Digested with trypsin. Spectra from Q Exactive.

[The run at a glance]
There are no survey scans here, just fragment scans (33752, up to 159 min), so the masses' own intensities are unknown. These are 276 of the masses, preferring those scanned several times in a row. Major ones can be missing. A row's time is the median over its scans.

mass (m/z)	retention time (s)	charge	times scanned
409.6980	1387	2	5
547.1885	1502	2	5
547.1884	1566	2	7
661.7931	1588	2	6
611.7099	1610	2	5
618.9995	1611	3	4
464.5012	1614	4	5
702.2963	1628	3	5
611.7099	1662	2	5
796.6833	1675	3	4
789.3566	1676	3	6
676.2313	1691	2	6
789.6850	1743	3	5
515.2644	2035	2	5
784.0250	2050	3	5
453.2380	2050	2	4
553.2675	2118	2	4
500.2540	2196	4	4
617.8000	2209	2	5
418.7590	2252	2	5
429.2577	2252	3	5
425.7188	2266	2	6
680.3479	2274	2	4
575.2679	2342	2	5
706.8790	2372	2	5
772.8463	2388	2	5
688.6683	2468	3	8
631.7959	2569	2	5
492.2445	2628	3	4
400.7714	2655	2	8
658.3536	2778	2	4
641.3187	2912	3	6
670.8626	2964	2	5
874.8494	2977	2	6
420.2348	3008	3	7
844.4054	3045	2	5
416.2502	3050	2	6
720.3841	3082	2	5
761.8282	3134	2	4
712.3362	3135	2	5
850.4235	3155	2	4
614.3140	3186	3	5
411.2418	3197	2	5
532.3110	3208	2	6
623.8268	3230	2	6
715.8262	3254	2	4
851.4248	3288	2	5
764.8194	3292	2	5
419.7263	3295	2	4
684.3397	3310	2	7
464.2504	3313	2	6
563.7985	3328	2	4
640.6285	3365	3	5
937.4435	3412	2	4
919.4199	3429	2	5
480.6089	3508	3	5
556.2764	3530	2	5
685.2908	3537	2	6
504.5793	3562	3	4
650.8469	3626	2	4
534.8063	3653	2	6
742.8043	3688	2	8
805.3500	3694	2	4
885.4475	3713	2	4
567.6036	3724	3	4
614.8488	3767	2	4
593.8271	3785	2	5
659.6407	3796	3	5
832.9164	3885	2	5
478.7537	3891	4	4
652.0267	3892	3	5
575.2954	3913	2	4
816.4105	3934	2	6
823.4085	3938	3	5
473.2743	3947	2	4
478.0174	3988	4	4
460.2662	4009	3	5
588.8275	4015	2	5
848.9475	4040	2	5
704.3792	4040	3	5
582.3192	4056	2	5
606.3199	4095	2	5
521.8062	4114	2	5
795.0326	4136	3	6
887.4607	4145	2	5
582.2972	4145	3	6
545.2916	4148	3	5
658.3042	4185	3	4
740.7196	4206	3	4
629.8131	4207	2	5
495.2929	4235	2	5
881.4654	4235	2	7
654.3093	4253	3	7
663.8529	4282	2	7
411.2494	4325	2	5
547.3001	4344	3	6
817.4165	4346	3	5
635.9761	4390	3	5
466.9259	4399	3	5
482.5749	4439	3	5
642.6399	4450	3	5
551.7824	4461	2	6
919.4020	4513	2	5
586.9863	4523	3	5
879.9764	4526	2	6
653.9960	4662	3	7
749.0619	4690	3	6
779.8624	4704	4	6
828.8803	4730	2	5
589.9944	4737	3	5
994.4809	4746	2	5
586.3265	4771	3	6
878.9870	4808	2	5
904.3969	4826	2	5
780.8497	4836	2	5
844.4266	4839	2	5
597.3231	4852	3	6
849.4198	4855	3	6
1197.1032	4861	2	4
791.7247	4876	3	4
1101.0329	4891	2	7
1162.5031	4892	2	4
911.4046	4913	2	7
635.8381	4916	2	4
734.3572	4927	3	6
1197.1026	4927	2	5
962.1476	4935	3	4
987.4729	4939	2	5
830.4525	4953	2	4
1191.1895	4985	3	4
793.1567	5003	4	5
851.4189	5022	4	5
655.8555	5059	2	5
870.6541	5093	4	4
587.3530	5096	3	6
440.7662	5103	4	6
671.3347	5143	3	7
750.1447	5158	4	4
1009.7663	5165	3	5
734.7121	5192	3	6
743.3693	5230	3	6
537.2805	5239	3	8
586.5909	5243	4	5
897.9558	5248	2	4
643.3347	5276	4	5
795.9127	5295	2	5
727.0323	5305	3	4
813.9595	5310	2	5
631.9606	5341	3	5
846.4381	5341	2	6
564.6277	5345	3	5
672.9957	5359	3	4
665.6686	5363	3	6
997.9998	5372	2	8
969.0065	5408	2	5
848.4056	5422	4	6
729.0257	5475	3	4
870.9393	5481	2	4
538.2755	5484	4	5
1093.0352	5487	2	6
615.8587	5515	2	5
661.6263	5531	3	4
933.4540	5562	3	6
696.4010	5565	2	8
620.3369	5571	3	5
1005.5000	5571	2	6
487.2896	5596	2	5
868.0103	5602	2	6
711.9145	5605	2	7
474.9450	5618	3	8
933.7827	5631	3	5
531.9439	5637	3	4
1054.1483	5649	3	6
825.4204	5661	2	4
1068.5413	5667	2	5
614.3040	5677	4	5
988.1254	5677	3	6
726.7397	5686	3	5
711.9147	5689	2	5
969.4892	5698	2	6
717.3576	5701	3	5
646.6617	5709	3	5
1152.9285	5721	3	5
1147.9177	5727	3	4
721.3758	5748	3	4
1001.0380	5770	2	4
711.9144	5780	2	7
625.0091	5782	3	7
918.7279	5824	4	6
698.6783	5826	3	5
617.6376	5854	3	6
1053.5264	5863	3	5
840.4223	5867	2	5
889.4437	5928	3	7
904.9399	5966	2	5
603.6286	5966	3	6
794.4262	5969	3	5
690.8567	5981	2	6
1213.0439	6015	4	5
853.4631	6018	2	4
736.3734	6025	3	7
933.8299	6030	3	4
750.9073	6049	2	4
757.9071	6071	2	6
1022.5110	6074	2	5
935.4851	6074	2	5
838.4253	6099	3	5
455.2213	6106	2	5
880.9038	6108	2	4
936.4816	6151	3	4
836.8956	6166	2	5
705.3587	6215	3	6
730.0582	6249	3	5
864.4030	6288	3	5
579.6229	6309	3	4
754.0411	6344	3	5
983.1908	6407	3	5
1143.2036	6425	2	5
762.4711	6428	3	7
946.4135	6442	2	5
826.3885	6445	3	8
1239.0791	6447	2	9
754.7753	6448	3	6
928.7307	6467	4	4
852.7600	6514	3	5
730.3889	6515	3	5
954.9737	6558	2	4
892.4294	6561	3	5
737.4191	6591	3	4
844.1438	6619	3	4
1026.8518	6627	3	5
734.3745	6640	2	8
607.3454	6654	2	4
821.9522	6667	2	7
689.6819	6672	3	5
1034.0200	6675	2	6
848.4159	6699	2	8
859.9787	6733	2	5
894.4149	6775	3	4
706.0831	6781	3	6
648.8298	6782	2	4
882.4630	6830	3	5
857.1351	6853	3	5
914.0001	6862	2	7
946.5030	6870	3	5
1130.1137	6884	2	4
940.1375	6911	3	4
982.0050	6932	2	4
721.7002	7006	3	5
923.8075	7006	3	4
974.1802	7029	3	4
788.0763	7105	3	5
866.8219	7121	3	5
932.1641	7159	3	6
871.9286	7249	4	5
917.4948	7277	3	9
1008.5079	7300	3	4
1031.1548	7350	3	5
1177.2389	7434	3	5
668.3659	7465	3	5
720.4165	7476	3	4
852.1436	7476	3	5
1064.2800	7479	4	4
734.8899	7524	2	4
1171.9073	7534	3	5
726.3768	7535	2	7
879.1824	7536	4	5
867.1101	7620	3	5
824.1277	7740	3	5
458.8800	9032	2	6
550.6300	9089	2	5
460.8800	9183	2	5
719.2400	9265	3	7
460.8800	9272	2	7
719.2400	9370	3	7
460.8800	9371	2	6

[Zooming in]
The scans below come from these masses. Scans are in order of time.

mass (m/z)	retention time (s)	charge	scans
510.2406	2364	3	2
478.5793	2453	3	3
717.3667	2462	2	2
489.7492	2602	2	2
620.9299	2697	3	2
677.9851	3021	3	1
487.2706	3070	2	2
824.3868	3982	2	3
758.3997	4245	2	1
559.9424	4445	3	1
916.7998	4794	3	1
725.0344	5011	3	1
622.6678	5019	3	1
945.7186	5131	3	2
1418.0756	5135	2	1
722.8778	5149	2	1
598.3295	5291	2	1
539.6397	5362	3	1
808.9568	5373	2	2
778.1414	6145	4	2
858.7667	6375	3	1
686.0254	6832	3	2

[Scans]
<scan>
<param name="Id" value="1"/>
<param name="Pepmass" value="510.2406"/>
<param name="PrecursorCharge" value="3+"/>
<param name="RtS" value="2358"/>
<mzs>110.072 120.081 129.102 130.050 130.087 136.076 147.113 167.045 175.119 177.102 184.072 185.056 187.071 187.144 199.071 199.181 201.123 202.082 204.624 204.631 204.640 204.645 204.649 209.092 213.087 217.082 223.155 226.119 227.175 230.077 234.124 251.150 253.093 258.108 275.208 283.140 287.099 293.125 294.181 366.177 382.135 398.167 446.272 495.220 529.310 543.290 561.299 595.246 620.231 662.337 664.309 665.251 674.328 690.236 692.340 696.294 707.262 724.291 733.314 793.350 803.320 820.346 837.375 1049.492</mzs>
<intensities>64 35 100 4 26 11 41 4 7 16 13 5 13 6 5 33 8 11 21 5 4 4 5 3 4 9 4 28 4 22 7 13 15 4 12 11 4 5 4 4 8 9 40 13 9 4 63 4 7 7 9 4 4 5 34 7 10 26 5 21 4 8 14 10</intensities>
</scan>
Assignment: NDLHDELMDGNKK [confident, 99%]
Fragment annotation: immonium H 110.07, y1-H2O 129.10, y1-NH3 130.09, y1 147.11, a2 202.08, int. LH-CO 223.16, b2 230.08, int. LH 251.15, int. HD 253.09, y2 275.21, int. DGN 287.10, int. DLH 366.18, int. HDE 382.14, y4 446.27, int. LHDE 495.22, y5-H2O 543.29, y5 561.30, b5 595.25, y6-H2O 674.33, y6 692.34, a6 696.29, b6-NH3 707.26, b6 724.29, b7-NH3 820.35, b7 837.38, y9 1049.49

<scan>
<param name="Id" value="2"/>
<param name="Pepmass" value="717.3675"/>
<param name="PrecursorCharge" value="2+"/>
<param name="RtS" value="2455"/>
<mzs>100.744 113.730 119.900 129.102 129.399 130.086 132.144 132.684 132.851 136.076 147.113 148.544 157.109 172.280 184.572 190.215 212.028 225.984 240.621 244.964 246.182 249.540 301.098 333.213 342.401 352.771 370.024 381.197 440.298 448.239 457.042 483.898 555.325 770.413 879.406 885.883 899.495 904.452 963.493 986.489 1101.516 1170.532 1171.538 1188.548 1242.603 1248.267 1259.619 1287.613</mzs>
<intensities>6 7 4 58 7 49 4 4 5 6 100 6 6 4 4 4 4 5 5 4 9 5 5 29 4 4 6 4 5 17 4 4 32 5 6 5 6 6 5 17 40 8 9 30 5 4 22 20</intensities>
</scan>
Assignment: RLGLDTNTDDSVK [confident, 99%]
Fragment annotation: y1-H2O 129.10, y1-NH3 130.09, y1 147.11, y2 246.18, y3 333.21, b4 440.30, y4 448.24, b5 555.33, b7 770.41, y8 879.41, b9 986.49, b10 1101.52, b11-H2O 1170.53, b11-H2O M+1 1171.54, b11 1188.55, y12-H2O 1259.62, b12 1287.61

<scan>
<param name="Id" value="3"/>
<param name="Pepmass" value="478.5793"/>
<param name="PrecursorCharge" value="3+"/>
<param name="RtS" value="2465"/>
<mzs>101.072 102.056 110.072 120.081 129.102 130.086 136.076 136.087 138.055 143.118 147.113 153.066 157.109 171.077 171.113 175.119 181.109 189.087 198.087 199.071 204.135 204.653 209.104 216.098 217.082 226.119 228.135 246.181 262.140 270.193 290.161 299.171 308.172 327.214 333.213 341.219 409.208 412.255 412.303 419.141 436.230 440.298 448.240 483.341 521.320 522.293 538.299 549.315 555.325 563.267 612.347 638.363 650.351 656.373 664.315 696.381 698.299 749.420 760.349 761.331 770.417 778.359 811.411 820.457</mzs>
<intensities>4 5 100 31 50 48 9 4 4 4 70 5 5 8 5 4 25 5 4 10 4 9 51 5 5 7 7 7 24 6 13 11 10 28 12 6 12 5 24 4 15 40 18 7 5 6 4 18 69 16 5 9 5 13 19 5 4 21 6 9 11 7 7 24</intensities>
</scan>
Same neutral mass as scan 2, in a different charge state and at about the same time. Shared peaks include scan 2's b4, b5, b7, y1, y2, y3 and y4.
Assignment: RLGLDTNTDDSVK [confident, 99%]
Fragment annotation: y1-H2O 129.10, y1-NH3 130.09, int. LG-CO 143.12, y1 147.11, int. LG 171.11, int. DT-CO 189.09, int. TN-H2O 198.09, int. DT-H2O 199.07, int. TN 216.10, int. DT 217.08, y2 246.18, b2 270.19, b3 327.21, y3 333.21, a4 412.30, int. TDDS 419.14, b4 440.30, y4 448.24, b5-NH3 538.30, b5 555.33, y5 563.27, b6-H2O 638.36, b6 656.37, y6 664.32, y7-H2O 760.35, y7-NH3 761.33, b7 770.42, y7 778.36
Looks chimeric with: HAVQLFDK [z=2] - b2 209.10, y2 262.14, b3 308.17, y3 409.21, b4 436.23, y4 522.29, b5 549.32, y5 650.35, b6 696.38, y6 749.42, b7 811.41, y7 820.46

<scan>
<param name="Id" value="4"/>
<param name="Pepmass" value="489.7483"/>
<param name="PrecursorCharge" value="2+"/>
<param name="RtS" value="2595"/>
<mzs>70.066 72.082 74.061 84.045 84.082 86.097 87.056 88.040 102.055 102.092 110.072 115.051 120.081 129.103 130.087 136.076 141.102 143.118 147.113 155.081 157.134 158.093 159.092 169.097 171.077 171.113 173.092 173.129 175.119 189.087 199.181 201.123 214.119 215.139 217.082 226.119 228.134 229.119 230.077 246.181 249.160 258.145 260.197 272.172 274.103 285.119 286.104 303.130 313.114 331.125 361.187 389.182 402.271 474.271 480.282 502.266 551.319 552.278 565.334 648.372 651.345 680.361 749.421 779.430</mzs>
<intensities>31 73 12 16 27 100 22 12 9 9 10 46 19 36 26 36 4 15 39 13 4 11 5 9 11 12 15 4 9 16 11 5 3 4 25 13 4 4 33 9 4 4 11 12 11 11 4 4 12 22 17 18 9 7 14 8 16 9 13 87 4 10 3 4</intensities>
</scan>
Assignment: GGDTPAGYLK [confident, 99%]
Fragment annotation: immonium P 70.07, immonium T 74.06, immonium K-NH3 84.08, immonium L/I 86.10, a2 87.06, immonium D 88.04, b2 115.05, y1-H2O 129.10, y1-NH3 130.09, immonium Y 136.08, int. PA-CO 141.10, y1 147.11, int. PA 169.10, int. DT-CO 189.09, int. DT 217.08, int. PAG 226.12, b3 230.08, y2 260.20, int. GDT 274.10, a4 303.13, b4-H2O 313.11, b4 331.13, int. PAGY 389.18, y4 480.28, int. PAGYL 502.27, y5 551.32, y6 648.37, y7 749.42

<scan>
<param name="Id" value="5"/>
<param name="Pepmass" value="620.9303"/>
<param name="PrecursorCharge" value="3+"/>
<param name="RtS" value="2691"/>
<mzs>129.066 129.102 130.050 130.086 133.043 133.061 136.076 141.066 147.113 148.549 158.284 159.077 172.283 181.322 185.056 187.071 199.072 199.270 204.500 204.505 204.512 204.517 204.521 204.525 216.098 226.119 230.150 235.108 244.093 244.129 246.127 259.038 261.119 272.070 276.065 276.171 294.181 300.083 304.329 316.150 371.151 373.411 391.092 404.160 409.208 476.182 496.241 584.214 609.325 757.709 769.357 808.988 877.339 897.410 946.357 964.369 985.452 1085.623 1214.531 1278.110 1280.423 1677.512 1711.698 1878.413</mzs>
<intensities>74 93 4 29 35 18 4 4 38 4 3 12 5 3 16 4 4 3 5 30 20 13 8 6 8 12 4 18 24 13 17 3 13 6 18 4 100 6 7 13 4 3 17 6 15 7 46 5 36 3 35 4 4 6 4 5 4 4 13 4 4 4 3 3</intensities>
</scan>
Assignment: GADC(cam)DKTESQC(cam)LSDFK [confident, 99%]
Fragment annotation: b2 129.07, y1-H2O 129.10, y1-NH3 130.09, immonium C(cam) 133.04, y1 147.11, int. AD-CO 159.08, int. AD 187.07, a3 216.10, int. KT 230.15, b3 244.09, int. DK 244.13, int. DC(cam) 276.07, y2-H2O 276.17, y2 294.18, int. LSD 316.15, int. DC(cam)D 391.09, int. C(cam)DK 404.16, y3 409.21, int. C(cam)LSD 476.18, y4 496.24, y5 609.33, y6 769.36, b8 877.34, y7 897.41, b9-H2O 946.36, b9 964.37, y10 1214.53

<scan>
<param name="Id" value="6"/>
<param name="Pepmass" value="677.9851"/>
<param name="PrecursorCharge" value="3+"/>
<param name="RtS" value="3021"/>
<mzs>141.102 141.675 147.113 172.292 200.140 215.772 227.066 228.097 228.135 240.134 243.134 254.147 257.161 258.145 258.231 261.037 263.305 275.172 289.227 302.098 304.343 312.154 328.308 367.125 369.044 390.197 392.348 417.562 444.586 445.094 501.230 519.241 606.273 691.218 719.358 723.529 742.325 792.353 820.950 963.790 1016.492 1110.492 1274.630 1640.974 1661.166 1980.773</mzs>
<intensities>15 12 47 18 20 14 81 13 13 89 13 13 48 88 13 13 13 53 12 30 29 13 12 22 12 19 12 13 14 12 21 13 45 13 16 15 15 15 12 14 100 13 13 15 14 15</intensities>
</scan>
Assignment: (ac)-SDGTNLEEKPAELSEDQK [probable, 90%]
Fragment annotation: y1 147.11, int. NL-CO 200.14, b2-H2O 227.07, int. NL 228.14, int. LE 243.13, y2-H2O 257.16, y2-NH3 258.15, y2 275.17, b3 302.10, y3 390.20, y4-H2O 501.23, y4 519.24, y5 606.27, y6 719.36, y9 1016.49

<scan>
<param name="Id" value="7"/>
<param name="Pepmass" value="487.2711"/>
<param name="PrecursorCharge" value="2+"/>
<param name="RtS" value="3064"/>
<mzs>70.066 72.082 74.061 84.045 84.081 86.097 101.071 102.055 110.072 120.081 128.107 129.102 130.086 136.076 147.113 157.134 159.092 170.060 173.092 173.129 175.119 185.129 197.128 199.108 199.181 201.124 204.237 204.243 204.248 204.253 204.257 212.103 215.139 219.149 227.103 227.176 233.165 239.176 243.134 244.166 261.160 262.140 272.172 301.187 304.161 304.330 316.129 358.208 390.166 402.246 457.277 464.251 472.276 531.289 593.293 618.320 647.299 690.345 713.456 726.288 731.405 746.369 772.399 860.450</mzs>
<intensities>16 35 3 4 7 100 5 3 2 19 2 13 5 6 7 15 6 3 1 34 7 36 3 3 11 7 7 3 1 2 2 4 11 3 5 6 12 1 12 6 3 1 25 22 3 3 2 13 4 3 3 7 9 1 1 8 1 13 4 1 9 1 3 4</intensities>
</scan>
Assignment: IAVPEYPGK [confident, 99%]
Fragment annotation: immonium P 70.07, immonium V 72.08, immonium E-H2O 84.05, immonium K-NH3 84.08, immonium L/I 86.10, immonium E 102.06, y1-H2O 129.10, y1-NH3 130.09, immonium Y 136.08, y1 147.11, a2 157.13, b2 185.13, int. VP 197.13, int. PE-CO 199.11, int. PE 227.10, y3 301.19, int. PEY 390.17, y4 464.25, y5 593.29, y6 690.35, y8 860.45

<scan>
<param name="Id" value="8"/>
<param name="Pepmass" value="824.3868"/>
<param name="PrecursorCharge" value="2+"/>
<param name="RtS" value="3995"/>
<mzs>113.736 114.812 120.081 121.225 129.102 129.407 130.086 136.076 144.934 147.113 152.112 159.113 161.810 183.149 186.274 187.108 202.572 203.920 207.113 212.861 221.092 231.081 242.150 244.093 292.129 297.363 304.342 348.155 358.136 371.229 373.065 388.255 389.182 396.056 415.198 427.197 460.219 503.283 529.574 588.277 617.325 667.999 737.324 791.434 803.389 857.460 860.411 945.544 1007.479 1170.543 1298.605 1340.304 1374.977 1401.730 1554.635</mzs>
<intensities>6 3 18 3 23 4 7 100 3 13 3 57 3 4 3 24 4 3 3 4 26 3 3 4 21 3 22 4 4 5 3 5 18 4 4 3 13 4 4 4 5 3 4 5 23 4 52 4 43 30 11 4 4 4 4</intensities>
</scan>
Assignment: SVYGAYFGGENDQLK [confident, 99%]
Fragment annotation: immonium F 120.08, y1-H2O 129.10, y1-NH3 130.09, immonium Y 136.08, y1 147.11, a2 159.11, b2 187.11, int. YG 221.09, int. QL 242.15, int. EN 244.09, int. YGA 292.13, int. NDQ 358.14, y3-NH3 371.23, y3 388.26, b4-H2O 389.18, b5-H2O 460.22, y4 503.28, y5 617.33, y7 803.39, y8 860.41, y9 1007.48, y10 1170.54, y12 1298.61

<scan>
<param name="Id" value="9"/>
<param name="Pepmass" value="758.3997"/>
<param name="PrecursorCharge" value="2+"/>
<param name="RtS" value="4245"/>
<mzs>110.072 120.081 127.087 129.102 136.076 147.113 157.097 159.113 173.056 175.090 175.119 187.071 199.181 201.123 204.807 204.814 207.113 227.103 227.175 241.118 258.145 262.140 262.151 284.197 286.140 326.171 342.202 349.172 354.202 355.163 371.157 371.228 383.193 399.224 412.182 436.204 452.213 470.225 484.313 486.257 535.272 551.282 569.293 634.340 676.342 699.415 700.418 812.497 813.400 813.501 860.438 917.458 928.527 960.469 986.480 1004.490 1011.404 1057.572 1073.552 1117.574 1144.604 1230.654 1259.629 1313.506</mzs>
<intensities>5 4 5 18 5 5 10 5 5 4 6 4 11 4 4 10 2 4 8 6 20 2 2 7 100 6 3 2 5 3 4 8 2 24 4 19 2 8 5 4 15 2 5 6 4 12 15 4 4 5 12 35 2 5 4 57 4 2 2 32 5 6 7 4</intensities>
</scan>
Assignment: DGLLLSGPEVVSSDK [confident, 99%]
Fragment annotation: y1-H2O 129.10, y1 147.11, b2 173.06, int. LL-CO 199.18, int. LS 201.12, int. PE 227.10, int. LL 227.18, a3 258.15, y2 262.14, int. GLL 284.20, b3 286.14, int. PEV 326.17, y3 349.17, int. SGPE 371.16, a4 371.23, int. GPEV 383.19, b4 399.22, y4 436.20, y5 535.27, y6 634.34, y8 860.44, y9 917.46, y10-H2O 986.48, y10 1004.49, y11 1117.57, y12 1230.65

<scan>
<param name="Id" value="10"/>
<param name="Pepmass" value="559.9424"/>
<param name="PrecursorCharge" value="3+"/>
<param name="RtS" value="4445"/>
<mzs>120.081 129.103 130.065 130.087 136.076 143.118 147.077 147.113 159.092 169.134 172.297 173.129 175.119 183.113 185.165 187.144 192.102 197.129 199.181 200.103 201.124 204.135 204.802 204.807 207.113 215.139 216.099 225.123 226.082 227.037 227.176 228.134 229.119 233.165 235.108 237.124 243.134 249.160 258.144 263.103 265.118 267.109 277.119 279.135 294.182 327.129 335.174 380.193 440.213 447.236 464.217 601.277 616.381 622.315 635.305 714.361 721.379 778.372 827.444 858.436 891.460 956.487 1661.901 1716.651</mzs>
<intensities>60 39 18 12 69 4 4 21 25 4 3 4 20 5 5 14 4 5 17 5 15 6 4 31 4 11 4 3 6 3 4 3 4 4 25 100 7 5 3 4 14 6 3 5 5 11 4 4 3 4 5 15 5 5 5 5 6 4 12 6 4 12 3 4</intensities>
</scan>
Assignment: TYENTLELIHEMGK [confident, 99%]
Fragment annotation: y1-H2O 129.10, y1-NH3 130.09, immonium Y 136.08, y1 147.11, y2 204.14, a2 237.12, b2 265.12, y3 335.17, int. IHE 380.19, y4 464.22, y5 601.28, y6 714.36, y7 827.44, y8 956.49

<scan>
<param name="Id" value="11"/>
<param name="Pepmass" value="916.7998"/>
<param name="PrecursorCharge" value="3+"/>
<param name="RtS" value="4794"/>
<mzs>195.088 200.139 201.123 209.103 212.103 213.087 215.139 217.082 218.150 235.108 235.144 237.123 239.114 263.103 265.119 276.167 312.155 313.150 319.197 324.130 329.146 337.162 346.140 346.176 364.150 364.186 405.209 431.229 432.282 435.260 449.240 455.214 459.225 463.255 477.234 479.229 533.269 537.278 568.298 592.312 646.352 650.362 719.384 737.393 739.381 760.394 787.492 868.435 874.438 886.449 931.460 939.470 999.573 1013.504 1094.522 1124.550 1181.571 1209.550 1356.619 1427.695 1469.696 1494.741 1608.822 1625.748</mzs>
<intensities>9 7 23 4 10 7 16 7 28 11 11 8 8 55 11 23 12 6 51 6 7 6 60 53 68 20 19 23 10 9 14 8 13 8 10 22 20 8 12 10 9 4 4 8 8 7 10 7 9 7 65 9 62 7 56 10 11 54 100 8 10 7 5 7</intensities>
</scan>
Assignment: VTYVNDLAHQLGDEGHPDIELITAK [probable, 90%]
Fragment annotation: y2-H2O 200.14, b2 201.12, y2 218.15, y3 319.20, int. EGH 324.13, int. VND 329.15, int. AHQ 337.16, b3-H2O 346.18, b3 364.19, y4 432.28, a4 435.26, int. PDIE 455.21, b4 463.26, int. PDIEL 568.30, y7 787.49, y9 999.57, b9 1013.50, y14 1494.74
Looks chimeric with: FDTIFDYGNNLQETR [z=2] - b2 263.10, y2 276.17, b3 364.15, y3 405.21, b4 477.23, y4 533.27, y5 646.35, y6 760.39, y7 874.44, y8 931.46, y9 1094.52, y10 1209.55, y11 1356.62, y12 1469.70

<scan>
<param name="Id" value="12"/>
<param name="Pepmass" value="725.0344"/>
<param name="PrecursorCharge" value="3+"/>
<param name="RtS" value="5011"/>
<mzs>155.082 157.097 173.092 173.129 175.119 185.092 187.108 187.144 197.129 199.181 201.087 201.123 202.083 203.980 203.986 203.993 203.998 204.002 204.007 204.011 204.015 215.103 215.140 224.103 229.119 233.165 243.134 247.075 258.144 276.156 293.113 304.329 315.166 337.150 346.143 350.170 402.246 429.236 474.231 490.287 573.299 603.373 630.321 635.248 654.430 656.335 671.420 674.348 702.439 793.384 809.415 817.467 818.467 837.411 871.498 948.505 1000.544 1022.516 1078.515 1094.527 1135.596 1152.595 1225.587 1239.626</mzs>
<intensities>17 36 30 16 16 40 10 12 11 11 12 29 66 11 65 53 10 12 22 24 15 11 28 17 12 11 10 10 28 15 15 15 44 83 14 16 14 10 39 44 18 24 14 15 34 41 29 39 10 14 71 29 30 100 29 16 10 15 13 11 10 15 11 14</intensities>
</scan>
Assignment: TRTDVTYPSGFMDVITIEK [confident, 99%]
Fragment annotation: y2-H2O 258.14, y2 276.16, int. MDV 346.14, int. DVIT 429.24, b4 474.23, y4 490.29, b5 573.30, y5 603.37, int. PSGFMD 635.25, b6-H2O 656.34, b6 674.35, y6 702.44, a7 809.42, y7 817.47, y7 M+1 818.47, b7 837.41, y8 948.51, b10 1078.52, y10 1152.60, b11 1225.59, y11 1239.63

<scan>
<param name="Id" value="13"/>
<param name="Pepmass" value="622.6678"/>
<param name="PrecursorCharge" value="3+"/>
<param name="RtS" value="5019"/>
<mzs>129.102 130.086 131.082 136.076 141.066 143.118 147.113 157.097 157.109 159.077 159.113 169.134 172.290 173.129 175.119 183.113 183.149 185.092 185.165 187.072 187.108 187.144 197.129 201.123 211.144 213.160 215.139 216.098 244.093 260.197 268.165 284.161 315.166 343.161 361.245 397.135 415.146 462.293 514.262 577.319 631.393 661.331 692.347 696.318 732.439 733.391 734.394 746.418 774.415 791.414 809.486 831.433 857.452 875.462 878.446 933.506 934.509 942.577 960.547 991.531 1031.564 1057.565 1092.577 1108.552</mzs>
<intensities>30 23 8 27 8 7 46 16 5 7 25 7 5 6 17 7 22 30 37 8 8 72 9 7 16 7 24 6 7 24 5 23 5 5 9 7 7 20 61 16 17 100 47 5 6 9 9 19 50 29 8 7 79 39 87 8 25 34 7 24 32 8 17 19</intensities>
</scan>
Assignment: RIEDFITISVDDTTLK [confident, 99%]
Fragment annotation: y1-H2O 129.10, y1-NH3 130.09, y1 147.11, int. SV-CO 159.11, int. IS-CO 173.13, int. IS-H2O 183.11, int. SV 187.11, int. IT-CO 187.14, int. IT-H2O 197.13, int. IS 201.12, int. IT 215.14, y2 260.20, y3 361.25, y4 462.29, b4 514.26, y5 577.32, b5 661.33, y6 692.35, a6 746.42, b6 774.42, y7 791.41, b7-H2O 857.45, b7 875.46, y8 878.45, y9 991.53, b9-H2O 1057.57, y10 1092.58

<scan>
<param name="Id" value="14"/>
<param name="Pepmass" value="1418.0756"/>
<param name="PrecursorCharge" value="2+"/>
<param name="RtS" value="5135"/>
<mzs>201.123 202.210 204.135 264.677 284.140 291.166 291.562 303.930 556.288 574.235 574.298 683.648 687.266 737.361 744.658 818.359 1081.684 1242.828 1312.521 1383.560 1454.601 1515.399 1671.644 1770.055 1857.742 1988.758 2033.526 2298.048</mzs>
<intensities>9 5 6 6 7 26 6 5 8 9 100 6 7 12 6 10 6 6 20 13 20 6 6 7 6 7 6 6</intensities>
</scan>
Assignment: DLEDTMLC(cam)SNAMAAGNC(cam)DEYPWSGK [probable, 90%]
Fragment annotation: a2 201.12, y2 204.14, int. PW 284.14, y3 291.17, y5-H2O 556.29, b5 574.24, y5 574.30, b6-H2O 687.27, y6 737.36, b7 818.36, y11 1312.52, y12 1383.56, y13 1454.60, y17 1857.74

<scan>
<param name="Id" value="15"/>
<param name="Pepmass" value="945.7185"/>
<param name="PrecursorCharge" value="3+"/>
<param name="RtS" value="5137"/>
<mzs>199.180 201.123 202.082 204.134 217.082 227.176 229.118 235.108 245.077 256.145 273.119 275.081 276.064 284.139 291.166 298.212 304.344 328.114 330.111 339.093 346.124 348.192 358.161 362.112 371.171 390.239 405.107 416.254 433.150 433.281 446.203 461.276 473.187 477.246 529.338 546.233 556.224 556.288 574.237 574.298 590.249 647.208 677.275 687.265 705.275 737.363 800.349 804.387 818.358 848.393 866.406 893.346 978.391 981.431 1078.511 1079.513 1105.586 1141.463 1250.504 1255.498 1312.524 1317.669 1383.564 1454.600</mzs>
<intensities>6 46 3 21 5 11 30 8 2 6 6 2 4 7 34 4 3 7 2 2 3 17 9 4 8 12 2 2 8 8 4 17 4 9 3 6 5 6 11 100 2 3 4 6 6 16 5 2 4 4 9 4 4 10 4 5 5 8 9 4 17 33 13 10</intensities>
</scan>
Same neutral mass as scan 14, in a different charge state and at about the same time. The peaks in common include that scan's b7, y2, y3, y5, y6, y11, y12 and y13.
Assignment: DLEDTMLC(cam)SNAMAAGNC(cam)DEYPWSGK [confident, 99%]
Fragment annotation: a2 201.12, int. SN 202.08, y2 204.13, int. DT 217.08, b2 229.12, int. ED 245.08, int. PW-CO 256.15, int. SNA 273.12, int. NC(cam) 275.08, int. C(cam)D 276.06, int. PW 284.14, y3 291.17, int. EDT-H2O 328.11, int. EDT 346.12, b3 358.16, int. C(cam)SN 362.11, int. PWS 371.17, int. C(cam)DE 405.11, int. C(cam)SNA 433.15, b4 473.19, y4 477.25, b5-H2O 556.22, y5-H2O 556.29, b5 574.24, y5 574.30, b6-H2O 687.27, b6 705.28, y6 737.36, b7-H2O 800.35, b7 818.36, y7-H2O 848.39, y7 866.41, b8 978.39, y8 981.43, y9 1141.46, b11 1250.50, y10 1255.50, y11 1312.52, y12 1383.56, y13 1454.60

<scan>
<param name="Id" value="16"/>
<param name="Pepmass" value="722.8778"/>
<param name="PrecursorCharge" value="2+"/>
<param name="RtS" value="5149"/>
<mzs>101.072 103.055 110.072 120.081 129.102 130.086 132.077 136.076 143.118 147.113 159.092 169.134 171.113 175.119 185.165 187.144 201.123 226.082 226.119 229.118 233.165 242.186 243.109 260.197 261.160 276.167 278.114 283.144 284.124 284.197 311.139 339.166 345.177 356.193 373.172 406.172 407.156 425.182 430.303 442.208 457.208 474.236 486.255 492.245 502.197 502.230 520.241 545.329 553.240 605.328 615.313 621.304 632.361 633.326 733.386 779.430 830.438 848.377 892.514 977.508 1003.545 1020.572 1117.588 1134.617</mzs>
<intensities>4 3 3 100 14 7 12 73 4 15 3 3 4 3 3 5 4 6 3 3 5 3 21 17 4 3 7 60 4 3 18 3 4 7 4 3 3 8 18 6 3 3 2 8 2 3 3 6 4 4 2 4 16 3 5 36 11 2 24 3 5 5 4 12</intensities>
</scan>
Assignment: FYNQLFSDGILK [confident, 99%]
Fragment annotation: immonium Q 101.07, immonium F 120.08, y1-H2O 129.10, y1-NH3 130.09, immonium Y 136.08, int. GI-CO 143.12, y1 147.11, int. GI 171.11, int. LF-CO 233.17, y2-H2O 242.19, int. NQ 243.11, y2 260.20, int. LF 261.16, int. YN 278.11, a2 283.14, int. GIL 284.20, b2 311.14, int. NQL 356.19, int. SDGI 373.17, int. YNQ 406.17, int. FSDG 407.16, b3 425.18, y4 430.30, y5 545.33, b4 553.24, y6 632.36, y7 779.43, y8 892.51, y9-NH3 1003.55, y9 1020.57, y10-NH3 1117.59, y10 1134.62

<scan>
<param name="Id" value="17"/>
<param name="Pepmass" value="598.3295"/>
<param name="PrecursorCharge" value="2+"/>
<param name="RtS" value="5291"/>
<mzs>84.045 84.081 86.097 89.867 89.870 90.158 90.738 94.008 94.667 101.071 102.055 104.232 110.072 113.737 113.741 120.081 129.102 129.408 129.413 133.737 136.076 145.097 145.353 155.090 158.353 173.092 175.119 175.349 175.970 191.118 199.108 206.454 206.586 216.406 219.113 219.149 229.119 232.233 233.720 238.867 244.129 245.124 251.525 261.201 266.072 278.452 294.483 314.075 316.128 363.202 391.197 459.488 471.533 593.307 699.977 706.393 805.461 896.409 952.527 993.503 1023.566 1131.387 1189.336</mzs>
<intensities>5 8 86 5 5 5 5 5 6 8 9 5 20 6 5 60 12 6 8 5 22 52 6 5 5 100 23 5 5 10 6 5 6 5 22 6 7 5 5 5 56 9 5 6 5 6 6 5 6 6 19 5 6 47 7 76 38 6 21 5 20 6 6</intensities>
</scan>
Assignment: TAAFVLSMLSR [confident, 99%]
Fragment annotation: immonium L/I 86.10, immonium F 120.08, a2 145.10, b2 173.09, y1 175.12, int. AF-CO 191.12, int. AF 219.11, b3 244.13, y2-NH3 245.12, a4 363.20, b4 391.20, y5 593.31, y6 706.39, y7 805.46, y8 952.53, y9 1023.57

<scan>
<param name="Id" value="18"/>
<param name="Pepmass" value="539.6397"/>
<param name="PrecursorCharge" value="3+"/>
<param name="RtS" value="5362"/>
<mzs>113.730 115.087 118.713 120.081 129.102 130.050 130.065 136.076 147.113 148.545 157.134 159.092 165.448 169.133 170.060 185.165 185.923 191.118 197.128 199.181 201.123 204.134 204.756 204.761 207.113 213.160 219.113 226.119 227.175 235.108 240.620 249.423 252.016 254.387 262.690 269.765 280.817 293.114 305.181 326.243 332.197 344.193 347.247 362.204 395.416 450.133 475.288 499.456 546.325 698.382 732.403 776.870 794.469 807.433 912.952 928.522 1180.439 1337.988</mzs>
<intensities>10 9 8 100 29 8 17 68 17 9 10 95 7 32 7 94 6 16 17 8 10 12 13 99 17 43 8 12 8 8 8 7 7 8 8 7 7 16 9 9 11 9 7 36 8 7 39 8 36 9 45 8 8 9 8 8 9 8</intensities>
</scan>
Assignment: IVIAYEPVWAIGTGK [possible, 50%]; alternatively LVIAYEPVWAIGTGK [possible, 50%]
I/L variants: identical fragment masses.
Fragment annotation (best match): y1-H2O 129.10, immonium Y 136.08, y1 147.11, immonium W 159.09, int. PV-CO 169.13, a2 185.17, int. PV 197.13, y2 204.13, int. AY-CO 207.11, b2 213.16, int. AY 235.11, int. YE 293.11, y3 305.18, b3 326.24, y4-H2O 344.19, y4 362.20, y5 475.29, y6 546.33, y7 732.40, y9 928.52

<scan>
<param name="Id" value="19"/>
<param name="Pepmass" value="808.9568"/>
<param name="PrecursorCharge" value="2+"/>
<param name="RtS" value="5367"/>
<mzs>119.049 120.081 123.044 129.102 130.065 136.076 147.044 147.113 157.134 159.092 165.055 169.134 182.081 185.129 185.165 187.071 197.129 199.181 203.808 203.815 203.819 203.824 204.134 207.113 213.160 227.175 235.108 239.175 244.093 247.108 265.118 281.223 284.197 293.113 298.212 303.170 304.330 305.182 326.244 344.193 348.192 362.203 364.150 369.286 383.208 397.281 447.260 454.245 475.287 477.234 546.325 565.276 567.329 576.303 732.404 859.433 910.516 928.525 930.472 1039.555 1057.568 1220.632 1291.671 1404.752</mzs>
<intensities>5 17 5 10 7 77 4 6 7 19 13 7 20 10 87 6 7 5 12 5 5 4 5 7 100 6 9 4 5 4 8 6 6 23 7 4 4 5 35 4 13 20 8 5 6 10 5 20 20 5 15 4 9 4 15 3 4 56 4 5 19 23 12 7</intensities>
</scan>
Assignment: IVIAYEPVWAIGTGK [possible, 50%]; alternatively LVIAYEPVWAIGTGK [possible, 50%]
I/L variants: identical fragment masses.
Fragment annotation (best match): y1-H2O 129.10, immonium Y 136.08, y1 147.11, int. IA-CO 157.13, immonium W 159.09, int. PV-CO 169.13, int. IA 185.13, a2 185.17, int. PV 197.13, y2 204.13, int. AY-CO 207.11, b2 213.16, int. AY 235.11, int. YE-CO 265.12, int. VIA 284.20, int. YE 293.11, y3 305.18, b3 326.24, y4-H2O 344.19, int. IAY 348.19, y4 362.20, int. AYE 364.15, a4 369.29, int. PVW 383.21, b4 397.28, int. VIAY 447.26, int. PVWA 454.25, y5 475.29, int. IAYE 477.23, y6 546.33, int. PVWAI 567.33, y7 732.40, y9-H2O 910.52, y9 928.53, y10-H2O 1039.56, y10 1057.57, y11 1220.63, y12 1291.67, y13 1404.75

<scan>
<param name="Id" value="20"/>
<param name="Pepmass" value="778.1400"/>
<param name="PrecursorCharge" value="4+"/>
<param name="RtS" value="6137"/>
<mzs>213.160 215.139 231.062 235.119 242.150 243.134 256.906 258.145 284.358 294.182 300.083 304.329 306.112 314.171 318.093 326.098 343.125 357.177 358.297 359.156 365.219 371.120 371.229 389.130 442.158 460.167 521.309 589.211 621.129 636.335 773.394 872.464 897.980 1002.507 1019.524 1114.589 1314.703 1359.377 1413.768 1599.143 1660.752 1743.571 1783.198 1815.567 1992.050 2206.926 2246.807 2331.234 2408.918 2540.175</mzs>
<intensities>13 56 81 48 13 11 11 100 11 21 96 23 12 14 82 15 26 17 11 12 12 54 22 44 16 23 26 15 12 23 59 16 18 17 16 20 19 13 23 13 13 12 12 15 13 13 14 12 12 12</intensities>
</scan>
Assignment: DDSAAELSGLLQDPHFVSLLEVHDGVAFK [confident, 99%]
Fragment annotation: int. EL-CO 215.14, b2 231.06, int. PH 235.12, int. LQ 242.15, int. EL 243.13, int. LSG 258.15, y2 294.18, b3-H2O 300.08, int. AEL 314.17, b3 318.09, int. LQD 357.18, int. SAAE 359.16, y3 365.22, b4-H2O 371.12, int. LSGL 371.23, b4 389.13, b5-H2O 442.16, b5 460.17, y5 521.31, b6 589.21, y6 636.34, y7 773.39, y8 872.46, y16^2 897.98, y18^2 1019.52, y10 1114.59, y12 1314.70, y13 1413.77

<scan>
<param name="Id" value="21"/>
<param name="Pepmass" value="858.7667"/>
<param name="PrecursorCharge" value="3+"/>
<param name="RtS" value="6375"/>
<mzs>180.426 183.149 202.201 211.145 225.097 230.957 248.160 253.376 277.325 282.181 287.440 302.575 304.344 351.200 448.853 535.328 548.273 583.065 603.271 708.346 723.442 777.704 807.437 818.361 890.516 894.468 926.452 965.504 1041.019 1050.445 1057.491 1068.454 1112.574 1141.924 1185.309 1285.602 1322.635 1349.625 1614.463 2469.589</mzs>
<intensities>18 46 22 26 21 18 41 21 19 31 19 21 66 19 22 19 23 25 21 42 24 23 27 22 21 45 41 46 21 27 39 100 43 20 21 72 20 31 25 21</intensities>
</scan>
Assignment: REMWNTYSPIALFASAQNFVTK [probable, 90%]
Fragment annotation: y2 248.16, int. PIA 282.18, y10-NH3^2 548.27, b4 603.27, y7 807.44, b6 818.36, y8 894.47, y9 965.50, b8-H2O 1050.45, b8 1068.45, y10 1112.57, b11 1349.63

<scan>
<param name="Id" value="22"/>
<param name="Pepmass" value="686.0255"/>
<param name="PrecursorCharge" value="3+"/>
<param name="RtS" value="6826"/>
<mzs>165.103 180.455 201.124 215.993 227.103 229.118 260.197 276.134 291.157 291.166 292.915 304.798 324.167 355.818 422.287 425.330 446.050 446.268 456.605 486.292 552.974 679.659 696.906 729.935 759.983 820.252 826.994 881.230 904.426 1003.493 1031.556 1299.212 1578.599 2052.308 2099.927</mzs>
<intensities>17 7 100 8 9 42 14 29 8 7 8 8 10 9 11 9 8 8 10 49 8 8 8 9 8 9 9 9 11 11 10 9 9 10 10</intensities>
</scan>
Assignment: DLFQLISHVVTSDDPELK [probable, 90%]
Fragment annotation: a2 201.12, int. PE 227.10, b2 229.12, y2 260.20, int. FQ 276.13, int. SHV 324.17, y4 486.29, y8 904.43, y9 1003.49

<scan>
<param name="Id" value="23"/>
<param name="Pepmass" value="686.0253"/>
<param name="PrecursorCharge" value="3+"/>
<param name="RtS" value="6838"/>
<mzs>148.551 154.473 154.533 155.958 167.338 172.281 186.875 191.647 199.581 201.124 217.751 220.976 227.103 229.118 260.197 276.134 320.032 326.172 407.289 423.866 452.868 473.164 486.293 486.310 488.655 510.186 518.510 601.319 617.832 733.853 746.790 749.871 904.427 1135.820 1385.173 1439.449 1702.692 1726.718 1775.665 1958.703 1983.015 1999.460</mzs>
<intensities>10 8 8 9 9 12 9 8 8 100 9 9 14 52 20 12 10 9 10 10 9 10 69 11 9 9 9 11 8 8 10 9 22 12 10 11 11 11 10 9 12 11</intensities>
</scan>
The same precursor as scan 22 and at about the same time. Shared peaks include that scan's b2, y2, y4 and y8.
Assignment: DLFQLISHVVTSDDPELK [probable, 90%]
Fragment annotation: a2 201.12, int. PE 227.10, b2 229.12, y2 260.20, int. FQ 276.13, y4 486.29, y5 601.32, y8 904.43

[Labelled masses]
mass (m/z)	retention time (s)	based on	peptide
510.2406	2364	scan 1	NDLHDELMDGNKK
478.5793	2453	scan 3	RLGLDTNTDDSVK
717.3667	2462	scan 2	RLGLDTNTDDSVK
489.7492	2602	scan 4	GGDTPAGYLK
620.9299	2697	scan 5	GADC(cam)DKTESQC(cam)LSDFK
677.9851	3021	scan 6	(ac)-SDGTNLEEKPAELSEDQK
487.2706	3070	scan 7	IAVPEYPGK
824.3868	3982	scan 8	SVYGAYFGGENDQLK
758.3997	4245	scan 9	DGLLLSGPEVVSSDK
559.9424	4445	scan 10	TYENTLELIHEMGK
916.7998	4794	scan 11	VTYVNDLAHQLGDEGHPDIELITAK
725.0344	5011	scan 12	TRTDVTYPSGFMDVITIEK
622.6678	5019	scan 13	RIEDFITISVDDTTLK
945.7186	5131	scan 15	DLEDTMLC(cam)SNAMAAGNC(cam)DEYPWSGK
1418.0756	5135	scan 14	DLEDTMLC(cam)SNAMAAGNC(cam)DEYPWSGK
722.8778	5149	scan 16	FYNQLFSDGILK
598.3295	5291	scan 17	TAAFVLSMLSR
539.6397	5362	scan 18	IVIAYEPVWAIGTGK (I or L uncertain)
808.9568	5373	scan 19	IVIAYEPVWAIGTGK (I or L uncertain)
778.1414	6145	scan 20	DDSAAELSGLLQDPHFVSLLEVHDGVAFK
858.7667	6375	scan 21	REMWNTYSPIALFASAQNFVTK
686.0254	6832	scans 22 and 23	DLFQLISHVVTSDDPELK